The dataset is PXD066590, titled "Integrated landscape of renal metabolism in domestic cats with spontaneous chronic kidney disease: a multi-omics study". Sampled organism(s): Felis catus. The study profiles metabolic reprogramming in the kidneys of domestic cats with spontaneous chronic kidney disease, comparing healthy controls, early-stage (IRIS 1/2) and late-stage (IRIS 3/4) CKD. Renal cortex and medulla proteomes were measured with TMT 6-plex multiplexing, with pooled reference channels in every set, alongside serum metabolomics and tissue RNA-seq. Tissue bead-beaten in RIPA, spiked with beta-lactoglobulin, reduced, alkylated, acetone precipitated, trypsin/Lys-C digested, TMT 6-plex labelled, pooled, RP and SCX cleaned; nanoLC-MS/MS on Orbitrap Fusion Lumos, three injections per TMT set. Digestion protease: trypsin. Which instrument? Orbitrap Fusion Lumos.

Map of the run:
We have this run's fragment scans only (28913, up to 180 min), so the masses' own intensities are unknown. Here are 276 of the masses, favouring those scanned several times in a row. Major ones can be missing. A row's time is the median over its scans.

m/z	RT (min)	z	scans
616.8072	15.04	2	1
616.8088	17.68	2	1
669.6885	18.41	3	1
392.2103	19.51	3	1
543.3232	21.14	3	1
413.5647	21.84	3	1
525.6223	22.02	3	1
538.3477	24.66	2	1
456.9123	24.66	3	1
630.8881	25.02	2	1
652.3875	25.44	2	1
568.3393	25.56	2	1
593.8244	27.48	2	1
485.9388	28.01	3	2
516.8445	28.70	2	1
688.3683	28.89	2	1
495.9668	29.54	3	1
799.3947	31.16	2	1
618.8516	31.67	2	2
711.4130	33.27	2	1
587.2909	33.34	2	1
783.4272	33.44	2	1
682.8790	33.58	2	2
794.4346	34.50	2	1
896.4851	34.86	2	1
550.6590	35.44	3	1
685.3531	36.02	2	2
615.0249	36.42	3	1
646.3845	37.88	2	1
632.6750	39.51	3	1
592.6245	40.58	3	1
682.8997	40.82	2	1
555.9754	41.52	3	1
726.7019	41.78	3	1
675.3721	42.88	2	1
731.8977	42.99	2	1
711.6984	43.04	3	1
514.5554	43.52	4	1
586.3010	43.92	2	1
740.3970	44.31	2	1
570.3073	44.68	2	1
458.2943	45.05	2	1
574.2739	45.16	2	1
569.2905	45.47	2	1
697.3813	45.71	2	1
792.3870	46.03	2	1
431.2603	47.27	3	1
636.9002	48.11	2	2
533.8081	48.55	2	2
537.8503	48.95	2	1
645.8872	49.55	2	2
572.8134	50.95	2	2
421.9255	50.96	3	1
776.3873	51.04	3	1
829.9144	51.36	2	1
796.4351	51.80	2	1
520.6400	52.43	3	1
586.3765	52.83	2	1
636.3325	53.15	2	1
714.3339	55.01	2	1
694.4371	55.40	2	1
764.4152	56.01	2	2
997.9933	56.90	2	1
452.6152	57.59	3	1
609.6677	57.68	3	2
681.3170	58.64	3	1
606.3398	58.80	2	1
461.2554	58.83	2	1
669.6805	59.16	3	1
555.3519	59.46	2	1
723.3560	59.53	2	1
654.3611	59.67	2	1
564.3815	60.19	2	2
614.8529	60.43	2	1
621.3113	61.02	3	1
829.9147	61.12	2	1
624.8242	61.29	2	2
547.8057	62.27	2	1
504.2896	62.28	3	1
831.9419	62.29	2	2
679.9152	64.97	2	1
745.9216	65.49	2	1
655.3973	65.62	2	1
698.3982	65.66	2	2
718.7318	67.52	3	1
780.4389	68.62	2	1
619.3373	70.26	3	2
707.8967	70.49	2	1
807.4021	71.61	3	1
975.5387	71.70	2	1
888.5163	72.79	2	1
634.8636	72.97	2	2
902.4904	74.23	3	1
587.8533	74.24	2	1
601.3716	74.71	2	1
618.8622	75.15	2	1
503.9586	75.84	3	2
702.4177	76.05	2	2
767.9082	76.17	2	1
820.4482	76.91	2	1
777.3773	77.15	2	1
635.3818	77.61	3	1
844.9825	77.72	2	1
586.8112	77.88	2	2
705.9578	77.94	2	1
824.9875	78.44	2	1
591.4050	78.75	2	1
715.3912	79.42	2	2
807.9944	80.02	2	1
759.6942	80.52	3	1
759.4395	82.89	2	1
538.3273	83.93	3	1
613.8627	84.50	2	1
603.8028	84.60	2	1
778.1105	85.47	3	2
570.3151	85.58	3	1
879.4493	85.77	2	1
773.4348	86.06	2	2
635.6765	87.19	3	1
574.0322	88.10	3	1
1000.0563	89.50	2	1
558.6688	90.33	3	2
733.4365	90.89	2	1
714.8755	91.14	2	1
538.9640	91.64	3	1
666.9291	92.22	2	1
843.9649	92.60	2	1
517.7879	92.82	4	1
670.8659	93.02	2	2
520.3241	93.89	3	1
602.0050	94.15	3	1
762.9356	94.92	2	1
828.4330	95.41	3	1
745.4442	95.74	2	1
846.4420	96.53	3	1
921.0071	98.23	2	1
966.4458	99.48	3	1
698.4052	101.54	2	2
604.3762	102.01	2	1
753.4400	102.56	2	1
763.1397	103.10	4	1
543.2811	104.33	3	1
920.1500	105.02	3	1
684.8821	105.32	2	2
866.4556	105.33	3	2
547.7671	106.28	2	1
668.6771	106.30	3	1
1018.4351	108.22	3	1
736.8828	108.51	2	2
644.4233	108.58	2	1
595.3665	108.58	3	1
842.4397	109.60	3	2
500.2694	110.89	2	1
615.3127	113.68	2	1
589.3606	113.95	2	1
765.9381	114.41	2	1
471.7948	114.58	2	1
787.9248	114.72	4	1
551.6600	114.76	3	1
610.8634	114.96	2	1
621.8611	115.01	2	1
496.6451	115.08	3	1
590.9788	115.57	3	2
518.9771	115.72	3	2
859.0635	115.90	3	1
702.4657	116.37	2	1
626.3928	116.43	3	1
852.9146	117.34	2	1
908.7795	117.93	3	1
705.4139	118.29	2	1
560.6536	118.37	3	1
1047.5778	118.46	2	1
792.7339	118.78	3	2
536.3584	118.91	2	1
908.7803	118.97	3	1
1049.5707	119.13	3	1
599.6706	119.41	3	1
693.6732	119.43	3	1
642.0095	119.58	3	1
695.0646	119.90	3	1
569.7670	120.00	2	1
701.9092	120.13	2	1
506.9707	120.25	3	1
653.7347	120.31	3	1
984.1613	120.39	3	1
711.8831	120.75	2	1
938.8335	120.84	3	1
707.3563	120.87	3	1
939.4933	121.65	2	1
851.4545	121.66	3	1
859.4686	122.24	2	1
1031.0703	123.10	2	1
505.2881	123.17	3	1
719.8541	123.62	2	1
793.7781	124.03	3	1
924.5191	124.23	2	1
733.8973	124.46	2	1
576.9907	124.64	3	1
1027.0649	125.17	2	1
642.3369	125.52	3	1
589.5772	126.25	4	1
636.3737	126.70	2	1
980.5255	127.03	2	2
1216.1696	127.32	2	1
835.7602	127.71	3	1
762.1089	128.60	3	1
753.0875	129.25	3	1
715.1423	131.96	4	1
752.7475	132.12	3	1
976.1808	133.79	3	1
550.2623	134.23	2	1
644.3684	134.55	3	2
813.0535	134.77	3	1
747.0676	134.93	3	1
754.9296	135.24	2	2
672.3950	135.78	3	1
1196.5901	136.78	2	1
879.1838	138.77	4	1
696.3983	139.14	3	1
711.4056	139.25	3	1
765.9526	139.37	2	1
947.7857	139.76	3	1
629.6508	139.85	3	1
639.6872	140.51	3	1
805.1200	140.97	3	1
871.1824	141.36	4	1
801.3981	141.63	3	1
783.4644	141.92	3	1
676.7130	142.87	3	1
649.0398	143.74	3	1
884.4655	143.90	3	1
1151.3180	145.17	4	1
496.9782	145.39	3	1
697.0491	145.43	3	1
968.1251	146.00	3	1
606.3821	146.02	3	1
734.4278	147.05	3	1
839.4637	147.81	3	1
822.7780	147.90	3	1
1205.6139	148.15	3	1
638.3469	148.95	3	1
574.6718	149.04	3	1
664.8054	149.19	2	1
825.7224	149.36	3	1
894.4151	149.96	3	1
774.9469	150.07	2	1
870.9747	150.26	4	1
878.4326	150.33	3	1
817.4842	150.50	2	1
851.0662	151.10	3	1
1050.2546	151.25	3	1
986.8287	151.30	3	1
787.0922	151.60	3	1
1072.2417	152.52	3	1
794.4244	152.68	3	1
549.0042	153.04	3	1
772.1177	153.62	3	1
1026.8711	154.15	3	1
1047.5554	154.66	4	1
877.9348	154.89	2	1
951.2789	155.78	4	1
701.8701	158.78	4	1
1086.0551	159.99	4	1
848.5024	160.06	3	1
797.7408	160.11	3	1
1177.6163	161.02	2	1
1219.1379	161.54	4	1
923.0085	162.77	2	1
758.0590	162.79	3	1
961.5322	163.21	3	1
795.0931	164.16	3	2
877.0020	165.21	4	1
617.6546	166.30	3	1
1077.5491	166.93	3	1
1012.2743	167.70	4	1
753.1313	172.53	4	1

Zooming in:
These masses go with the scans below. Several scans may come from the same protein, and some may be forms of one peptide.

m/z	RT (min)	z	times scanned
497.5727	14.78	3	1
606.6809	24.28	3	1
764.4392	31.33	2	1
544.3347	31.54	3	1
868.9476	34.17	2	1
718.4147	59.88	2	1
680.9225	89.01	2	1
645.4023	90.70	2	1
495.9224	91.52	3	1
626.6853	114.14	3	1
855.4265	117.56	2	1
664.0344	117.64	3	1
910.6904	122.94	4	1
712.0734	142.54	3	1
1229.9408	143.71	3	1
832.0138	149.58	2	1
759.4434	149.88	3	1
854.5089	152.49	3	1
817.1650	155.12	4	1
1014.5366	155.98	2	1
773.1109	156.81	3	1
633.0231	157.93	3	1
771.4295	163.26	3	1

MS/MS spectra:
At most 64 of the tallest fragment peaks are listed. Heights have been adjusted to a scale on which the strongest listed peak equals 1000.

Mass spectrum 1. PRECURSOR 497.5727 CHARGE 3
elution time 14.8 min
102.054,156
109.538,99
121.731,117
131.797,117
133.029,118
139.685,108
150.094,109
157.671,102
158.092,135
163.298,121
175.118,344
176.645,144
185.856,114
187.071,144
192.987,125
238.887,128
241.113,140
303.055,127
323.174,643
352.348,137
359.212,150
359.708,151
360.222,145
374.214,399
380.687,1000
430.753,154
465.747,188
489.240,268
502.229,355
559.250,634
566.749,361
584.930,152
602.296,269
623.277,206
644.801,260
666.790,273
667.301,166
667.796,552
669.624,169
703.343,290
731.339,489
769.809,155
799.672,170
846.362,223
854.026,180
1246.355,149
Assignments: y(1) = 175.118, y(3) = 374.214, y(4) = 489.240, y(5)++ = 323.174, y(6)++ = 380.687, y(9)++ = 502.229, y(10)++ = 566.749, b(1) = 359.212, b(4) = 602.296, b(5) = 731.339, b(6) = 846.362, b(8)++ = 559.250, b(9)++ = 623.277, y(1)-NH3 = 158.092, a(5) = 703.343, EG internal = 187.071, imm E = 102.054
Sequences that fit:
1. [+229.1629]-EEGGEDRDQAR: 99%

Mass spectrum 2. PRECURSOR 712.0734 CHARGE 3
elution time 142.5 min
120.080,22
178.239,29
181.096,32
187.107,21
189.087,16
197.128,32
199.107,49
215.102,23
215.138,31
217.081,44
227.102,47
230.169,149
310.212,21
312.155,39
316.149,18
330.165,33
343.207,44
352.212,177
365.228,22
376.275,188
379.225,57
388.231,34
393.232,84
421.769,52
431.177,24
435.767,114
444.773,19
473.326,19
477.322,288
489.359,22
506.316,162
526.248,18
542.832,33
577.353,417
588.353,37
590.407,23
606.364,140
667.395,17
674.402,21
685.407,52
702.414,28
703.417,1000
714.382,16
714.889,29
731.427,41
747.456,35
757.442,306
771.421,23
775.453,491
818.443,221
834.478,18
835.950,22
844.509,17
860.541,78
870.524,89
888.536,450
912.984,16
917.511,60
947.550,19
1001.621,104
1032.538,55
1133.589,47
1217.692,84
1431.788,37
Assignments: y(1) = 376.275, y(2) = 477.322, y(3) = 606.364, y(4) = 703.417, y(4)++ = 352.212, y(5) = 818.443, y(6) = 917.511, y(7) = 1032.538, y(8) = 1133.589, b(1) = 393.232, b(2) = 506.316, b(3) = 577.353, b(4) = 674.402, b(5) = 775.453, b(6) = 888.536, b(7) = 1001.621, b(9) = 1217.692, b(11) = 1431.788, y(3)-H2O = 588.353, y(4)-H2O = 685.407, y(4)-H2O++ = 343.207, b(5)-H2O = 757.442, b(6)-H2O = 870.524, a(5) = 747.456, a(6) = 860.541, PT-H2O internal = 181.096, DV-CO internal = 187.107, TD-CO internal = 189.087, TI-H2O internal = 197.128, PT internal = 199.107, DV internal = 215.102, TI internal = 215.138, TD internal = 217.081, PE internal = 227.102, VDP internal = 312.155, TDV internal = 316.149, LTD internal = 330.165, TDVD internal = 431.177, whole tag = 230.169
Sequences that fit:
1. [+229.1629]-YIAPTILTDVDPETK[+229.1629]: 99%

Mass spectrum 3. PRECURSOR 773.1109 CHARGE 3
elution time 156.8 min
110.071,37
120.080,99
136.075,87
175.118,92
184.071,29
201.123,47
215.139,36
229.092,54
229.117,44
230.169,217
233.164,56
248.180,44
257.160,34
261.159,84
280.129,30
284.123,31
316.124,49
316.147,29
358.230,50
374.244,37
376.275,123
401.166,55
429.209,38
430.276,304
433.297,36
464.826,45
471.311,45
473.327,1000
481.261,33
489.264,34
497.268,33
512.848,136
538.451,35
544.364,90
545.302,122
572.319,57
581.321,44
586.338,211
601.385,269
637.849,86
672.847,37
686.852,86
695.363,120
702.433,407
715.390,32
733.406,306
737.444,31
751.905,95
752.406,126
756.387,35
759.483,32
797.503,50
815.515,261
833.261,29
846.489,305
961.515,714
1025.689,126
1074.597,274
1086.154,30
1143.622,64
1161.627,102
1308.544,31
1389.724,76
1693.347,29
Assignments: y(1) = 376.275, y(2) = 473.327, y(3) = 544.364, y(4) = 601.385, y(5) = 702.433, y(6) = 815.515, b(1) = 358.230, b(2) = 471.311, b(3) = 586.338, b(4) = 733.406, b(5) = 846.489, b(6) = 961.515, b(7) = 1074.597, b(8) = 1161.627, b(10) = 1389.724, y(6)-H2O = 797.503, b(4)-H2O = 715.390, b(8)-H2O = 1143.622, LS internal = 201.123, LT internal = 215.139, NN internal = 229.092, LD internal = 229.117, FL-CO internal = 233.164, FL internal = 261.159, SNN internal = 316.124, DLS internal = 316.147, LSNN internal = 429.209, imm F = 120.080, whole tag = 230.169
Sequences that fit:
1. [+229.1629]-QLDFLDLSNNLLTGAPK[+229.1629]: 99%

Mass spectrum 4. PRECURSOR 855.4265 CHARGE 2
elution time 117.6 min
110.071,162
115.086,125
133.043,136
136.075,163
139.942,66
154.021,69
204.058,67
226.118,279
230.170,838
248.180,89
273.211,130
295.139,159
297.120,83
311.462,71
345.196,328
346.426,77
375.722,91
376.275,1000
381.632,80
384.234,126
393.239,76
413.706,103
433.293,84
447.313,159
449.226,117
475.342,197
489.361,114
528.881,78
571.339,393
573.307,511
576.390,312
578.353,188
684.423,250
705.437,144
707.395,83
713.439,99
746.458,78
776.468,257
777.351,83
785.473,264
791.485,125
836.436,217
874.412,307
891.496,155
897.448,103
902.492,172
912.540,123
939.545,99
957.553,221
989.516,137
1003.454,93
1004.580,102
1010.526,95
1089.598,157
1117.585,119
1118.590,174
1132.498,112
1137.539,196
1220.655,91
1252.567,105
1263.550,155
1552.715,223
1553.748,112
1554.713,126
Assignments: y(1) = 376.275, y(2) = 447.313, y(3) = 578.353, y(4) = 707.395, y(5) = 836.436, y(7) = 1137.539, y(8) = 1252.567, b(1) = 345.196, b(3) = 573.307, b(5) = 874.412, b(6) = 1003.454, b(7) = 1132.498, b(8) = 1263.550, whole tag = 230.170
Sequences that fit:
1. [+229.1629]-DLDWDEEMAK[+229.1629]: 99%
Likely co-fragmented peptide: [+229.1629]-GGINLTATC[+57.0215]PQSELDAETVK[+229.1629], charge 3, m/z 854.79; its peaks: y(2) = 475.342, b(4) = 571.339, y(3) = 576.390, b(5) = 684.423, y(4) = 705.437, y(5) = 776.468, b(6) = 785.473, y(6) = 891.496, b(8) = 957.553, y(7) = 1004.580, b(9) = 1117.585, y(9) = 1220.655

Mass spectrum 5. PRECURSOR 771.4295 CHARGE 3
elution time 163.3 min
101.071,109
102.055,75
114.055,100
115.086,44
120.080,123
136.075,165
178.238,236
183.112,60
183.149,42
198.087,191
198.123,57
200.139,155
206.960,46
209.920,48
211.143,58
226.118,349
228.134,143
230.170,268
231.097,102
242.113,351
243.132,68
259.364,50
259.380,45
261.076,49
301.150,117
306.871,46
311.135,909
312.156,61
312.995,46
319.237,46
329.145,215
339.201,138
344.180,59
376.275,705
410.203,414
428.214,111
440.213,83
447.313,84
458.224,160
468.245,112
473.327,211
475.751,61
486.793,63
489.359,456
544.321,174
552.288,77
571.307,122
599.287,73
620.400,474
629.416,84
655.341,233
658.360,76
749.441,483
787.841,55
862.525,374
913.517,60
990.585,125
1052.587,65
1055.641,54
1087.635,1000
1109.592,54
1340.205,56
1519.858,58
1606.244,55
Assignments: y(1) = 376.275, y(2) = 489.359, y(3) = 620.400, y(4) = 749.441, y(5) = 862.525, y(6) = 990.585, y(7) = 1087.635, y(7)++ = 544.321, b(1) = 114.055, b(2) = 242.113, b(3) = 329.145, b(4) = 428.214, b(6) = 655.341, y(6)-H2O++ = 486.793, b(3)-H2O = 311.135, b(4)-H2O = 410.203, a(3) = 301.150, LP-CO internal = 183.149, PQ-CO internal = 198.123, NI-CO internal = 200.139, LP internal = 211.143, PQ internal = 226.118, NI internal = 228.134, TE internal = 231.097, EL internal = 243.132, LPQ internal = 339.201, ITE internal = 344.180, NITE internal = 458.224, PQLE internal = 468.245, PQLEM internal = 599.287, imm Q = 101.071, imm E = 102.055, whole tag = 230.170
Sequences that fit:
1. [+42.0106]-AQSVNITELNLPQLEMLK[+229.1629]: 99%

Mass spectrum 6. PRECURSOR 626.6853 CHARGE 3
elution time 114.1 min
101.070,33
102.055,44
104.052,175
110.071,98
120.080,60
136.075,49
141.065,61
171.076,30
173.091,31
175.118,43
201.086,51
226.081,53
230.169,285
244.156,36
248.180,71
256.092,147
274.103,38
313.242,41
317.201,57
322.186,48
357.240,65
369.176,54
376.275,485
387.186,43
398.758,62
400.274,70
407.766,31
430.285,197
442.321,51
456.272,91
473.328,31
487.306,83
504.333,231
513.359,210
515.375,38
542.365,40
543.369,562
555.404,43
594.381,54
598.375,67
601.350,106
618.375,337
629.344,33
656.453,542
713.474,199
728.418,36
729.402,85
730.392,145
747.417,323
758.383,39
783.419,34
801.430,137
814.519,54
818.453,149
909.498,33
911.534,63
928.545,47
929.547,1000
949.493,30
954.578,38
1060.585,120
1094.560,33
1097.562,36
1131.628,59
Assignments: y(1) = 376.275, y(2) = 504.333, y(3) = 618.375, y(4) = 747.417, y(5) = 818.453, y(6) = 949.493, b(1) = 317.201, b(2) = 430.285, b(3) = 543.369, b(4) = 656.453, b(5) = 713.474, b(6) = 814.519, b(7) = 929.547, b(8) = 1060.585, b(9) = 1131.628, y(2)-NH3 = 487.306, y(2)-NH3++ = 244.156, y(3)-NH3 = 601.350, y(4)-H2O = 729.402, y(4)-NH3 = 730.392, y(5)-NH3 = 801.430, b(7)-H2O = 911.534, a(3) = 515.375, AE-CO internal = 173.091, AE internal = 201.086, GTD-H2O internal = 256.092, GTD internal = 274.103, LGTD internal = 387.186, imm Q = 101.070, imm E = 102.055, imm M = 104.052, whole tag = 230.169
Sequences that fit:
1. [+229.1629]-SLLLGTDMAENQK[+229.1629]: 99%

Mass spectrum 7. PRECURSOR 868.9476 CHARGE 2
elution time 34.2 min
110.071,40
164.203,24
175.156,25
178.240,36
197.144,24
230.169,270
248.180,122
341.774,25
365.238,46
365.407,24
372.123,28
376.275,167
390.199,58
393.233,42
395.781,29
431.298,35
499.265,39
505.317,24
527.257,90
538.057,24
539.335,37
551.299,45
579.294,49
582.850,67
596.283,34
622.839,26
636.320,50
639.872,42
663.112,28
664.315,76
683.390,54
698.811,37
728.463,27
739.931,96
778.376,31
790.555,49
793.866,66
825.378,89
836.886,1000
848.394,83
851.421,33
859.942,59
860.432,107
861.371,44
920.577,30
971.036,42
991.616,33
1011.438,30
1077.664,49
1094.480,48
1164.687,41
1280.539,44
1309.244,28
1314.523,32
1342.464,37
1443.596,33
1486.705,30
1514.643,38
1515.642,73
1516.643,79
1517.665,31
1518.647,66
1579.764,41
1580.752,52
Assignments: none
Sequences that fit: none found

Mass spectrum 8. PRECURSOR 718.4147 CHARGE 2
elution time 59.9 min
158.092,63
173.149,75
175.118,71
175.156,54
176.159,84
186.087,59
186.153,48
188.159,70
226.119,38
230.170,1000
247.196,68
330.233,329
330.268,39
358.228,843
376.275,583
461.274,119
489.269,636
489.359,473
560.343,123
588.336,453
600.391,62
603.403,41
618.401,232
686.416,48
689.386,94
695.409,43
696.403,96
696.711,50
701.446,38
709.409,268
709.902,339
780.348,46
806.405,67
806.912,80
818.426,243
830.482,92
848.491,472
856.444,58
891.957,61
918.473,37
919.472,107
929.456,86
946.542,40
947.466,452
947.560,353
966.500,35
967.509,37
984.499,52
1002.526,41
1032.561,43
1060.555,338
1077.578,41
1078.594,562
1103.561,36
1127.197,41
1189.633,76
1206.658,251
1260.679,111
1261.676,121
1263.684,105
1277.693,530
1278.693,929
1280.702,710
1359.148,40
Assignments: y(1) = 376.275, y(2) = 489.359, y(3) = 618.401, y(5) = 848.491, y(6) = 947.560, y(7) = 1078.594, b(1) = 358.228, b(2) = 489.269, b(3) = 588.336, b(5) = 818.426, b(6) = 947.466, b(7) = 1060.555, y(3)-H2O = 600.391, y(5)-H2O = 830.482, b(6)-H2O = 929.456, a(1) = 330.233, a(2) = 461.274, a(3) = 560.343, a(6) = 919.472, a(7) = 1032.561, parent-H2O++ = 709.409, parent-NH3++ = 709.902, whole tag = 230.170
Sequences that fit:
1. [+229.1629]-QMVETELK[+229.1629]: 99%

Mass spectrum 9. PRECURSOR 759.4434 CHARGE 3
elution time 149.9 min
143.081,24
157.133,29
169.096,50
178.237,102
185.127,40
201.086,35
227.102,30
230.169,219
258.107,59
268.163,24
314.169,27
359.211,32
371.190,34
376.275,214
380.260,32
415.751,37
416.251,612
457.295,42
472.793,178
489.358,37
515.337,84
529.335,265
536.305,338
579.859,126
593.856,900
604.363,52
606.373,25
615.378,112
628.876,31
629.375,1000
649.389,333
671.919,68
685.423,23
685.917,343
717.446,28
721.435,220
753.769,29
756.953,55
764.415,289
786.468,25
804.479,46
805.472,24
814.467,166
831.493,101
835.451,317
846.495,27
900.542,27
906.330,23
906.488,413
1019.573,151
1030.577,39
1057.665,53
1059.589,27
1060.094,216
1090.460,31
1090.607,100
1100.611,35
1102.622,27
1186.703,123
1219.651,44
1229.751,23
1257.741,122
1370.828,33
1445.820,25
Assignments: y(1) = 376.275, y(2) = 536.305, y(3) = 649.389, y(4) = 764.415, y(5) = 835.451, y(6) = 906.488, y(7) = 1019.573, y(8) = 1090.607, y(9) = 1219.651, y(11) = 1445.820, b(1) = 359.211, b(3) = 831.493, b(3)++ = 416.251, b(4)++ = 472.793, b(5) = 1057.665, b(5)++ = 529.335, b(6) = 1186.703, b(6)++ = 593.856, b(7) = 1257.741, b(7)++ = 629.375, b(8) = 1370.828, b(8)++ = 685.917, b(9)++ = 721.435, b(10)++ = 756.953, b(11)++ = 814.467, a(7) = 1229.751, parent-NH3+++ = 753.769, AA internal = 143.081, AI-CO internal = 157.133, AI internal = 185.127, EA internal = 201.086, AAD internal = 258.107, LEA internal = 314.169, IAAD internal = 371.190, whole tag = 230.169
Sequences that fit:
1. [+229.1629]-EK[+229.1629]DILEAIAADLC[+57.0215]K[+229.1629]: 99%

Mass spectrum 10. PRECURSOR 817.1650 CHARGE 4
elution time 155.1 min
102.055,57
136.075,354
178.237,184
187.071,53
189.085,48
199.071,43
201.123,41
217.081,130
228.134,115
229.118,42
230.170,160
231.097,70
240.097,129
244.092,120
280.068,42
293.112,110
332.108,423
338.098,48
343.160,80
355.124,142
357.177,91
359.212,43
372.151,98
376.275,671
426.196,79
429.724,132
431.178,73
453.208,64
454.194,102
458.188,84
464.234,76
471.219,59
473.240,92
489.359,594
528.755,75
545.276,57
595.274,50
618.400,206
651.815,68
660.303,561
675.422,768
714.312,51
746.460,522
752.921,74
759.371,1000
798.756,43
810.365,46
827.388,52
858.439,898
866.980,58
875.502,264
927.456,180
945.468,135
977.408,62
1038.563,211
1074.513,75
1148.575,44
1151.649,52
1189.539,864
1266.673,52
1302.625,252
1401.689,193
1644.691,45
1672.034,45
Assignments: y(1) = 376.275, y(2) = 489.359, y(3) = 618.400, y(4) = 675.422, y(5) = 746.460, y(6) = 875.502, y(7) = 1038.563, y(8) = 1151.649, y(9) = 1266.673, b(1) = 359.212, b(3) = 545.276, b(4) = 660.303, b(5) = 759.371, b(6) = 858.439, b(7) = 945.468, b(8) = 1074.513, b(9) = 1189.539, b(10) = 1302.625, b(11) = 1401.689, b(7)-H2O = 927.456, AD internal = 187.071, SE-CO internal = 189.085, SE-H2O internal = 199.071, DL-CO internal = 201.123, SE internal = 217.081, VQ internal = 228.134, DL internal = 229.118, QD internal = 244.092, YE internal = 293.112, SED internal = 332.108, QDV internal = 343.160, QDL internal = 357.177, QQD internal = 372.151, VSED internal = 431.178, DVQD internal = 458.188, VQQD internal = 471.219, imm E = 102.055, imm Y = 136.075, whole tag = 230.170
Sequences that fit:
1. [+229.1629]-EADDVVSEDLVQQDVQDLYEAGELK[+229.1629]: 99%

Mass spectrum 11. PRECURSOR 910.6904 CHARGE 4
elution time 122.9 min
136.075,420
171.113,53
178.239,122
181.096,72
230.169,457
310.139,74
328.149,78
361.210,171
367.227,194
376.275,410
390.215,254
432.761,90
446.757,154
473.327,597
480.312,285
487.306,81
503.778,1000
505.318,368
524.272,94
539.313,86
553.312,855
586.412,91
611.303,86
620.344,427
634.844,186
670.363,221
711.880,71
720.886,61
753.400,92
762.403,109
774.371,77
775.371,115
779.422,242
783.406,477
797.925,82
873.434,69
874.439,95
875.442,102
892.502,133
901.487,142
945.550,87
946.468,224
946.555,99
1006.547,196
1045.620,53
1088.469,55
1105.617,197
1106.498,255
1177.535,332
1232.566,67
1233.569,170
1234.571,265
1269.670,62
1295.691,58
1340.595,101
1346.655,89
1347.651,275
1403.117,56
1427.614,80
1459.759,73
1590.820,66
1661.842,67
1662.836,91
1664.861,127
Assignments: none
Sequences that fit: no reliable match
Some peaks fit a peptide that may have been co-isolated: [+229.1629]-MYSYVTEELPK[+229.1629], charge 2, m/z 909.49; its peaks: y(1) = 376.275, y(2) = 473.327, b(2) = 524.272, y(3) = 586.412, b(3) = 611.303, b(4) = 774.371, b(5) = 873.434, y(6) = 945.550, b(8) = 1232.566

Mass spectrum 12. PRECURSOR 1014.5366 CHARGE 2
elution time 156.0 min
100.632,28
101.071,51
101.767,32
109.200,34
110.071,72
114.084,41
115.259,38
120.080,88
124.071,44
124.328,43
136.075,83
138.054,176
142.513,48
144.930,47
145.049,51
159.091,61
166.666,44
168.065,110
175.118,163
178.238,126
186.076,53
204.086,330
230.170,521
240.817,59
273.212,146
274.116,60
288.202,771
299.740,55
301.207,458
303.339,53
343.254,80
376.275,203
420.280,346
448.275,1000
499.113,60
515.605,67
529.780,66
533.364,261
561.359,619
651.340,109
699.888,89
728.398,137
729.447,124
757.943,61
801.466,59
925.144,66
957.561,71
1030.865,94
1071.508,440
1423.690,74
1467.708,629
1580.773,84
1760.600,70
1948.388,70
Assignments: y(1) = 175.118, y(2) = 288.202, y(9) = 1071.508, y(13) = 1467.708, b(1) = 301.207, b(2) = 448.275, b(3) = 561.359, b(5) = 729.447, b(7) = 957.561, a(1) = 273.212, a(2) = 420.280, a(3) = 533.364, imm F = 120.080, whole tag = 230.170
Sequences that fit:
1. [+229.1629]-AFIPAIDSFGFETDLR: 90%

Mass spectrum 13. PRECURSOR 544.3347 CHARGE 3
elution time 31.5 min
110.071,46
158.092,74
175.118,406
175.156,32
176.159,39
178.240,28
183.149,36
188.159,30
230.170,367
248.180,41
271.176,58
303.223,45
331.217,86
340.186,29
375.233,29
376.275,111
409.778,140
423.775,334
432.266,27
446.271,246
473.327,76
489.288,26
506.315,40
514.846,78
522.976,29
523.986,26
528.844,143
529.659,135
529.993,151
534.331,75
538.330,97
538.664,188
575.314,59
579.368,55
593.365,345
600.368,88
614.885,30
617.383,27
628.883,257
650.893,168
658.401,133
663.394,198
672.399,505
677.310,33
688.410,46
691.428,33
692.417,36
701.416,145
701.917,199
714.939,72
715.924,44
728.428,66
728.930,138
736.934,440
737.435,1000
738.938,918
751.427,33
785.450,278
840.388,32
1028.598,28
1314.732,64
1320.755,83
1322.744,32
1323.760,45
Assignments: y(1) = 175.118, y(3) = 375.233, y(4) = 446.271, y(5) = 575.314, y(7) = 785.450, y(9)++ = 600.368, y(10)++ = 650.893, b(1) = 331.217, b(2) = 432.266, b(3) = 489.288, b(4)++ = 423.775, b(6)++ = 528.844, b(7)++ = 593.365, b(8)++ = 628.883, b(9)++ = 672.399, y(1)-NH3 = 158.092, y(2)-NH3 = 271.176, b(9)-H2O++ = 663.394, a(1) = 303.223, parent-H2O+++ = 538.330, parent-NH3+++ = 538.664, PIE internal = 340.186, whole tag = 230.170
Sequences that fit:
1. [+229.1629]-TTGK[+229.1629]PIEASIR: 99%

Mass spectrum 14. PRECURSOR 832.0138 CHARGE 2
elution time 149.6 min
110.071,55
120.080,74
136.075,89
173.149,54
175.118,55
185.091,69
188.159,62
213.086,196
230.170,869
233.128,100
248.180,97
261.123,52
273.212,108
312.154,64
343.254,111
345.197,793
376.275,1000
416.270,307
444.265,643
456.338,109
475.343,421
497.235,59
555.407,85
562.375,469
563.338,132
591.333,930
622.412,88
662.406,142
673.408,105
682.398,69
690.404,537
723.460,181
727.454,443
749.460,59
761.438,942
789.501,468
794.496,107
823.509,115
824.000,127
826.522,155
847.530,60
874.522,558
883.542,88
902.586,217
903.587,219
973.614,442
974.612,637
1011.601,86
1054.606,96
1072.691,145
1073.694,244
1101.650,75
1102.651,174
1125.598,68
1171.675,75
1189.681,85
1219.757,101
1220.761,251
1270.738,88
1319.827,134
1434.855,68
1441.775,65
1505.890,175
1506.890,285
Assignments: y(1) = 376.275, y(2) = 475.343, y(3) = 562.375, y(5) = 789.501, y(6) = 902.586, y(7) = 973.614, y(8) = 1072.691, y(9) = 1219.757, b(1) = 345.197, b(2) = 444.265, b(3) = 591.333, b(4) = 690.404, b(5) = 761.438, b(6) = 874.522, b(8) = 1101.650, y(4)-NH3 = 673.408, a(2) = 416.270, a(3) = 563.338, a(4) = 662.406, imm F = 120.080, whole tag = 230.170, y(6) iso1 = 903.587
Sequences that fit:
1. [+229.1629]-DVFVAIVQSVK[+229.1629]: 99%

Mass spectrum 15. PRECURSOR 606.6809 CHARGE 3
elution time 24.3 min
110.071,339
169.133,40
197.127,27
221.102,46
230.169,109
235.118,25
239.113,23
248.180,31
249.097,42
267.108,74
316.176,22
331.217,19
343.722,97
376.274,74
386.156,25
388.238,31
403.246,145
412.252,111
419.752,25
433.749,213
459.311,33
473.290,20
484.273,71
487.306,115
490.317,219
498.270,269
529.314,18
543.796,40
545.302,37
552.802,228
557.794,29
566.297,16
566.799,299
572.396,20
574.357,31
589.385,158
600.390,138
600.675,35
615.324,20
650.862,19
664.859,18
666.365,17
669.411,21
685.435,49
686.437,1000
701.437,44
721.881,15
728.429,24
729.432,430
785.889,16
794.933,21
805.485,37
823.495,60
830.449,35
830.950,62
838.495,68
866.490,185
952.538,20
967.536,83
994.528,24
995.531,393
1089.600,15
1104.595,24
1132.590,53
Assignments: y(1) = 376.274, y(2) = 490.317, y(3) = 589.385, y(4) = 686.437, y(4)++ = 343.722, y(5) = 823.495, y(5)++ = 412.252, y(6) = 952.538, y(7) = 1089.600, y(7)++ = 545.302, y(9)++ = 666.365, b(1) = 331.217, b(2) = 388.238, b(3) = 487.306, b(4) = 600.390, b(5) = 729.432, b(6) = 866.490, b(6)++ = 433.749, b(7) = 995.531, b(7)++ = 498.270, b(8) = 1132.590, b(8)++ = 566.799, b(9)++ = 615.324, b(10)++ = 664.859, b(11)++ = 721.881, y(2)-NH3 = 473.290, y(4)-NH3 = 669.411, b(8)-H2O++ = 557.794, a(3) = 459.311, a(4) = 572.396, a(5) = 701.437, a(6) = 838.495, a(7) = 967.536, a(8) = 1104.595, parent-H2O+++ = 600.675, PV-CO internal = 169.133, PV internal = 197.127, HP internal = 235.118, EH-CO internal = 239.113, EH-H2O internal = 249.097, EH internal = 267.108, imm H = 110.071, whole tag = 230.169
Sequences that fit:
1. [+229.1629]-TGVIEHEHPVNK[+229.1629]: 99%

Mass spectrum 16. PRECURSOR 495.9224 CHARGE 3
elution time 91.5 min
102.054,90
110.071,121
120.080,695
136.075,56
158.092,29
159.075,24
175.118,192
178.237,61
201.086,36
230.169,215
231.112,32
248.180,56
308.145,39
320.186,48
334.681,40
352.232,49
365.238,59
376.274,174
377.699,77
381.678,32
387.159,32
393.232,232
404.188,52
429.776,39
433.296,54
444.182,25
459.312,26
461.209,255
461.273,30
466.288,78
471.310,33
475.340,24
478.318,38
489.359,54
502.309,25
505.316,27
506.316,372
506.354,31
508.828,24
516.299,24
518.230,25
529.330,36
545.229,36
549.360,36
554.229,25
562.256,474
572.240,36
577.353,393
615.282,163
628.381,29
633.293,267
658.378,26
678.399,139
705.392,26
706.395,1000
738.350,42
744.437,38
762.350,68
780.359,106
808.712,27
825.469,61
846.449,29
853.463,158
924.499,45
Assignments: y(1) = 175.118, y(3) = 404.188, y(4) = 461.209, y(5) = 562.256, y(6) = 633.293, y(7) = 780.359, b(1) = 393.232, b(2) = 506.316, b(3) = 577.353, b(4) = 706.395, b(5) = 853.463, b(6) = 924.499, y(1)-NH3 = 158.092, y(3)-NH3 = 387.159, y(4)-NH3 = 444.182, y(5)-NH3 = 545.229, y(6)-H2O = 615.282, y(6)-H2O++ = 308.145, y(7)-H2O = 762.350, y(7)-H2O++ = 381.678, a(1) = 365.238, a(2) = 478.318, a(3) = 549.360, a(4) = 678.399, a(5) = 825.469, TG internal = 159.075, AE internal = 201.086, imm E = 102.054, imm F = 120.080, imm Y = 136.075, whole tag = 230.169
Sequences that fit:
1. [+229.1629]-YLAEFATGNDR: 99%

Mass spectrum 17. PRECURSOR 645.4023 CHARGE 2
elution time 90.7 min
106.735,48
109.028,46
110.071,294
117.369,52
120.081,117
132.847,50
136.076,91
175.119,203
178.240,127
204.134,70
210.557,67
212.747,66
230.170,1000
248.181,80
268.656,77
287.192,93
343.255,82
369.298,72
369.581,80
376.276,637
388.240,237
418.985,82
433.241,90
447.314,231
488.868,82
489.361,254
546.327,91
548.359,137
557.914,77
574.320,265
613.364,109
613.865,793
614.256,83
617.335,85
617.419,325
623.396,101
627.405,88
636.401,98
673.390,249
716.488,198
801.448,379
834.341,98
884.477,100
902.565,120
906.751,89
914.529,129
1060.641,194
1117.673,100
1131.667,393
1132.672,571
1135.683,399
Assignments: y(1) = 376.276, y(2) = 489.361, y(3) = 617.419, y(4) = 716.488, y(5) = 902.565, b(1) = 287.192, b(2) = 388.240, b(3) = 574.320, b(4) = 673.390, b(5) = 801.448, b(6) = 914.529, a(3) = 546.327, parent-H2O++ = 636.401, whole tag = 230.170
Sequences that fit:
1. [+229.1629]-GTWVQLK[+229.1629]: 99%

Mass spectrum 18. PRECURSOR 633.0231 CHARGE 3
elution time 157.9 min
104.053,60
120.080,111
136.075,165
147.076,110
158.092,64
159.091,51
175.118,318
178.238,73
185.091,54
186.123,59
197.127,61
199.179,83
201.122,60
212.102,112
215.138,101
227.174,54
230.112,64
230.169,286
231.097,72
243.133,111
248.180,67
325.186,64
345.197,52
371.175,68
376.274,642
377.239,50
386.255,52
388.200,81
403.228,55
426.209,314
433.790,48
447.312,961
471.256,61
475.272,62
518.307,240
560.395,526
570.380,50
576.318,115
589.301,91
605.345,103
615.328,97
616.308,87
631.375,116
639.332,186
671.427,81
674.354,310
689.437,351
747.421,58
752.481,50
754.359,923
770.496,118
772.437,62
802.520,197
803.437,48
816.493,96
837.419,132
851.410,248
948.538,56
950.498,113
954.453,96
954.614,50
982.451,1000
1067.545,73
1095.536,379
Assignments: y(1) = 376.274, y(2) = 447.312, y(3) = 560.395, y(4) = 689.437, y(5) = 802.520, b(1) = 377.239, b(3) = 639.332, b(4) = 754.359, b(5) = 851.410, b(6) = 982.451, b(7) = 1095.536, y(4)-H2O = 671.427, a(6) = 954.453, a(7) = 1067.545, LL-CO internal = 199.179, LE-CO internal = 215.138, LL internal = 227.174, LE internal = 243.133, imm M = 104.053, imm F = 120.080, whole tag = 230.169
Sequences that fit:
1. [+229.1629]-FFDDPMLLELAK[+229.1629]: 99%

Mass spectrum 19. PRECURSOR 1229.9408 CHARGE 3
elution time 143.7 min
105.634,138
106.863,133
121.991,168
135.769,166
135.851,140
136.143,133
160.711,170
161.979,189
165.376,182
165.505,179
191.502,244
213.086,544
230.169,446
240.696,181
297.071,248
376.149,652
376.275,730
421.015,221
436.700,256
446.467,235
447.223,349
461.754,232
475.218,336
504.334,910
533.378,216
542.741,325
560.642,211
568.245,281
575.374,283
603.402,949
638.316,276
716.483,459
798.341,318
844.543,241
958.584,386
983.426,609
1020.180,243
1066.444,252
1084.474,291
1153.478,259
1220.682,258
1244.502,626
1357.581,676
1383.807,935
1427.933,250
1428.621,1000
Assignments: y(1) = 376.275, y(2) = 504.334, y(3) = 603.402, y(4) = 716.483, y(5) = 844.543, y(6) = 958.584, y(10) = 1383.807, b(3) = 638.316, b(4) = 798.341, b(6) = 983.426, b(7) = 1084.474, b(8) = 1244.502, b(9) = 1357.581, b(10) = 1428.621, PD internal = 213.086, PDY internal = 376.149, PDYV internal = 475.218, whole tag = 230.169
Sequences that fit:
1. [+229.1629]-YMNC[+57.0215]GQTC[+57.0215]IAPDYVLC[+57.0215]EPSLQNQIVQK[+229.1629]: 99%

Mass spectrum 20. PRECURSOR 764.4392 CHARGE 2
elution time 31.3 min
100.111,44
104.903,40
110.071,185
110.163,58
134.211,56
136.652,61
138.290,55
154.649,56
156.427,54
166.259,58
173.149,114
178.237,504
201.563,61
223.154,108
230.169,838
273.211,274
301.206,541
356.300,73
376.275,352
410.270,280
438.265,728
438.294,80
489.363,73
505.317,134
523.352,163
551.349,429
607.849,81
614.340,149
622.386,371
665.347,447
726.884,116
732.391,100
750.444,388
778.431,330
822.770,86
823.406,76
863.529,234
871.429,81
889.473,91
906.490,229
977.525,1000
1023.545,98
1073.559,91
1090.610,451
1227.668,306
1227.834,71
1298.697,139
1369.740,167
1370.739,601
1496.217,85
Assignments: y(1) = 376.275, y(2) = 505.317, y(3) = 665.347, y(4) = 778.431, y(5) = 906.490, y(6) = 977.525, y(7) = 1090.610, y(8) = 1227.668, y(8)++ = 614.340, b(1) = 301.206, b(2) = 438.265, b(3) = 551.349, b(4) = 622.386, b(5) = 750.444, b(6) = 863.529, a(1) = 273.211, a(2) = 410.270, a(3) = 523.352, imm H = 110.071, whole tag = 230.169
Sequences that fit:
1. [+229.1629]-AHIAQLC[+57.0215]EK[+229.1629]: 99%

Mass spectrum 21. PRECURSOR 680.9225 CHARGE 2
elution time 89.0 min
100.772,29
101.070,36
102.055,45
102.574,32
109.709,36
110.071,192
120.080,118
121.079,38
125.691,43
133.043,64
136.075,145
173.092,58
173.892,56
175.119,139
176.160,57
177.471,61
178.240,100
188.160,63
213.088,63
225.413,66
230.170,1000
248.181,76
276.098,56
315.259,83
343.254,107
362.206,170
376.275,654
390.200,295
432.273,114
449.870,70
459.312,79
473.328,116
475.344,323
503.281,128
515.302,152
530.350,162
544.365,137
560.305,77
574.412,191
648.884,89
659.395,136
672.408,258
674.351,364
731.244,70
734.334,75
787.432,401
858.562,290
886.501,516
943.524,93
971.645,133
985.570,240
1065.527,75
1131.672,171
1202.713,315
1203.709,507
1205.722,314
Assignments: y(1) = 376.275, y(2) = 475.344, y(3) = 574.412, y(6) = 858.562, y(7) = 971.645, b(1) = 390.200, b(2) = 503.281, b(3) = 560.305, b(4) = 674.351, b(5) = 787.432, b(6) = 886.501, b(7) = 985.570, a(1) = 362.206, parent-NH3++ = 672.408, imm C(cam) = 133.043, whole tag = 230.170
Sequences that fit:
1. [+229.1629]-C[+57.0215]LGNIVVK[+229.1629]: 99%

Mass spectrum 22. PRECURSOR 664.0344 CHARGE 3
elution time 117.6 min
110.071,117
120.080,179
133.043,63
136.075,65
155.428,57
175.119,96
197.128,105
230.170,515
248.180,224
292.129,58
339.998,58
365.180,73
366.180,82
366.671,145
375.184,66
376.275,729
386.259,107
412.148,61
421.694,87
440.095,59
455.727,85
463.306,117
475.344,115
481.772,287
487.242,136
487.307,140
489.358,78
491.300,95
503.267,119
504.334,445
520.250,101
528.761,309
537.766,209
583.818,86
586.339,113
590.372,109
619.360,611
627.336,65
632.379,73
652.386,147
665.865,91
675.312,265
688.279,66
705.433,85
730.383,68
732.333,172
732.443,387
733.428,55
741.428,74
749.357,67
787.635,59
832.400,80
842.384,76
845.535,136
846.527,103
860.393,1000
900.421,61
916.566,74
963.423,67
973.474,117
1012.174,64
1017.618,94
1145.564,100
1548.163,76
Assignments: y(1) = 376.275, y(2) = 504.334, y(3) = 619.360, y(4) = 732.443, y(5) = 845.535, y(6) = 916.566, y(7) = 1017.618, b(3) = 503.267, b(5) = 675.312, b(6) = 732.333, b(7) = 860.393, b(8) = 973.474, b(10) = 1145.564, y(2)-NH3 = 487.307, b(7)-H2O = 842.384, a(7) = 832.400, whole tag = 230.170
Sequences that fit:
1. [+229.1629]-GSEGDGQITAILDQK[+229.1629]: 99%

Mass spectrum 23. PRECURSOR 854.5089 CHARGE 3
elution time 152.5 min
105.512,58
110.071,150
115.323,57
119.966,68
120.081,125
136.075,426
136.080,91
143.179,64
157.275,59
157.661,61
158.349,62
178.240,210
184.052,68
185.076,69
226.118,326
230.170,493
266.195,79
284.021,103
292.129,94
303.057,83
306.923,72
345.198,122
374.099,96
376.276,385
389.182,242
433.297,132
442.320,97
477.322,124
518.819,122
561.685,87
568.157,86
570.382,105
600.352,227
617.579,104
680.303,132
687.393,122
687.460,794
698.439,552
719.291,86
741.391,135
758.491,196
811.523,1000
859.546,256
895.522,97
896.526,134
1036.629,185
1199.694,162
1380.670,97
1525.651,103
Assignments: y(1) = 376.276, y(2) = 477.322, y(4) = 687.460, y(5) = 758.491, y(6) = 859.546, b(2) = 442.320, b(4) = 570.382, b(5) = 698.439, b(6) = 811.523, b(8) = 1036.629, b(9) = 1199.694, PQ internal = 226.118, QY internal = 292.129, PQY internal = 389.182, PQYYQ internal = 680.303, imm Y = 136.075, whole tag = 230.170
Sequences that fit:
1. [+229.1629]-VLGAQLPQYYQVLTAPITK[+229.1629]: 99%

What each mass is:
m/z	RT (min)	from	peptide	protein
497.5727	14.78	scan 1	[+229.1629]-EEGGEDRDQAR	ANXA6
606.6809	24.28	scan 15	[+229.1629]-TGVIEHEHPVNK[+229.1629]	DAB2
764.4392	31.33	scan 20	[+229.1629]-AHIAQLC[+57.0215]EK[+229.1629]	CLTC
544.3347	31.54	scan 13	[+229.1629]-TTGK[+229.1629]PIEASIR	ANXA6
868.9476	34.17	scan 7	unknown	-
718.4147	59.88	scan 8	[+229.1629]-QMVETELK[+229.1629]	YWHAE
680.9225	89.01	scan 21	[+229.1629]-C[+57.0215]LGNIVVK[+229.1629]	ACSS3
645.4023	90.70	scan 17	[+229.1629]-GTWVQLK[+229.1629]	60S ribosomal protein L21 (A0ABI7Z9L7)
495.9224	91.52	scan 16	[+229.1629]-YLAEFATGNDR	YWHAE
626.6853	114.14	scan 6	[+229.1629]-SLLLGTDMAENQK[+229.1629]	PYROXD2
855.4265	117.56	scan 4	[+229.1629]-DLDWDEEMAK[+229.1629]	ACSS3
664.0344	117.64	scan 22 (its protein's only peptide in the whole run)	[+229.1629]-GSEGDGQITAILDQK[+229.1629]	RUFY3 (rests on one peptide)
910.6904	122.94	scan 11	unknown	-
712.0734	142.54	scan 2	[+229.1629]-YIAPTILTDVDPETK[+229.1629]	ALDH3A2
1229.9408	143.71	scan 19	[+229.1629]-YMNC[+57.0215]GQTC[+57.0215]IAPDYVLC[+57.0215]EPSLQNQIVQK[+229.1629]	ALDH3A2
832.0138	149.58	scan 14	[+229.1629]-DVFVAIVQSVK[+229.1629]	ANXA6
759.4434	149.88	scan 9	[+229.1629]-EK[+229.1629]DILEAIAADLC[+57.0215]K[+229.1629]	ALDH3A2
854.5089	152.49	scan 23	[+229.1629]-VLGAQLPQYYQVLTAPITK[+229.1629]	PYROXD2
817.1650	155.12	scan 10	[+229.1629]-EADDVVSEDLVQQDVQDLYEAGELK[+229.1629]	ANXA6
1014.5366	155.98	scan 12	[+229.1629]-AFIPAIDSFGFETDLR	EFTUD2
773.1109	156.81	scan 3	[+229.1629]-QLDFLDLSNNLLTGAPK[+229.1629]	LRG1
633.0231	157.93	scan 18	[+229.1629]-FFDDPMLLELAK[+229.1629]	EFTUD2
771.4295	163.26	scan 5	[+42.0106]-AQSVNITELNLPQLEMLK[+229.1629]	PFDN5

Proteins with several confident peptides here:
- Scans 1, 10, 13 and 14: 4 peptides of Annexin (ANXA6, A0ABI7Y8N5). These scans cover residues 234-258, 288-298, 577-587 and 649-659 of its 734 residues.
- Scans 2, 9 and 19: 3 peptides of Aldehyde dehydrogenase (ALDH3A2, A0ABI7XY13). These scans cover residues 38-51, 234-260 and 312-326 of its 515 residues.
- Scans 4 and 21: 2 peptides of Acyl-CoA synthetase short-chain family member 3, mitochondrial (ACSS3, A0ABI7XHX6). These scans cover residues 367-376 and 595-602 of its 854 residues.
- Scans 6 and 23: 2 peptides of Pyridine nucleotide-disulfide oxidoreductase domain-containing protein 2 (PYROXD2, A0ABI7YAR8). These scans cover residues 134-146 and 211-229 of its 581 residues.
- Scans 8 and 16: 2 peptides of 14-3-3 domain-containing protein (YWHAE, A0ABI8AMK1). These scans cover residues 87-94 and 131-141 of its 240 residues.
- Scans 12 and 18: 2 peptides of 116 kDa U5 small nuclear ribonucleoprotein component (EFTUD2, A0ABI7WSW4). These scans cover residues 882-897 and 961-972 of its 981 residues.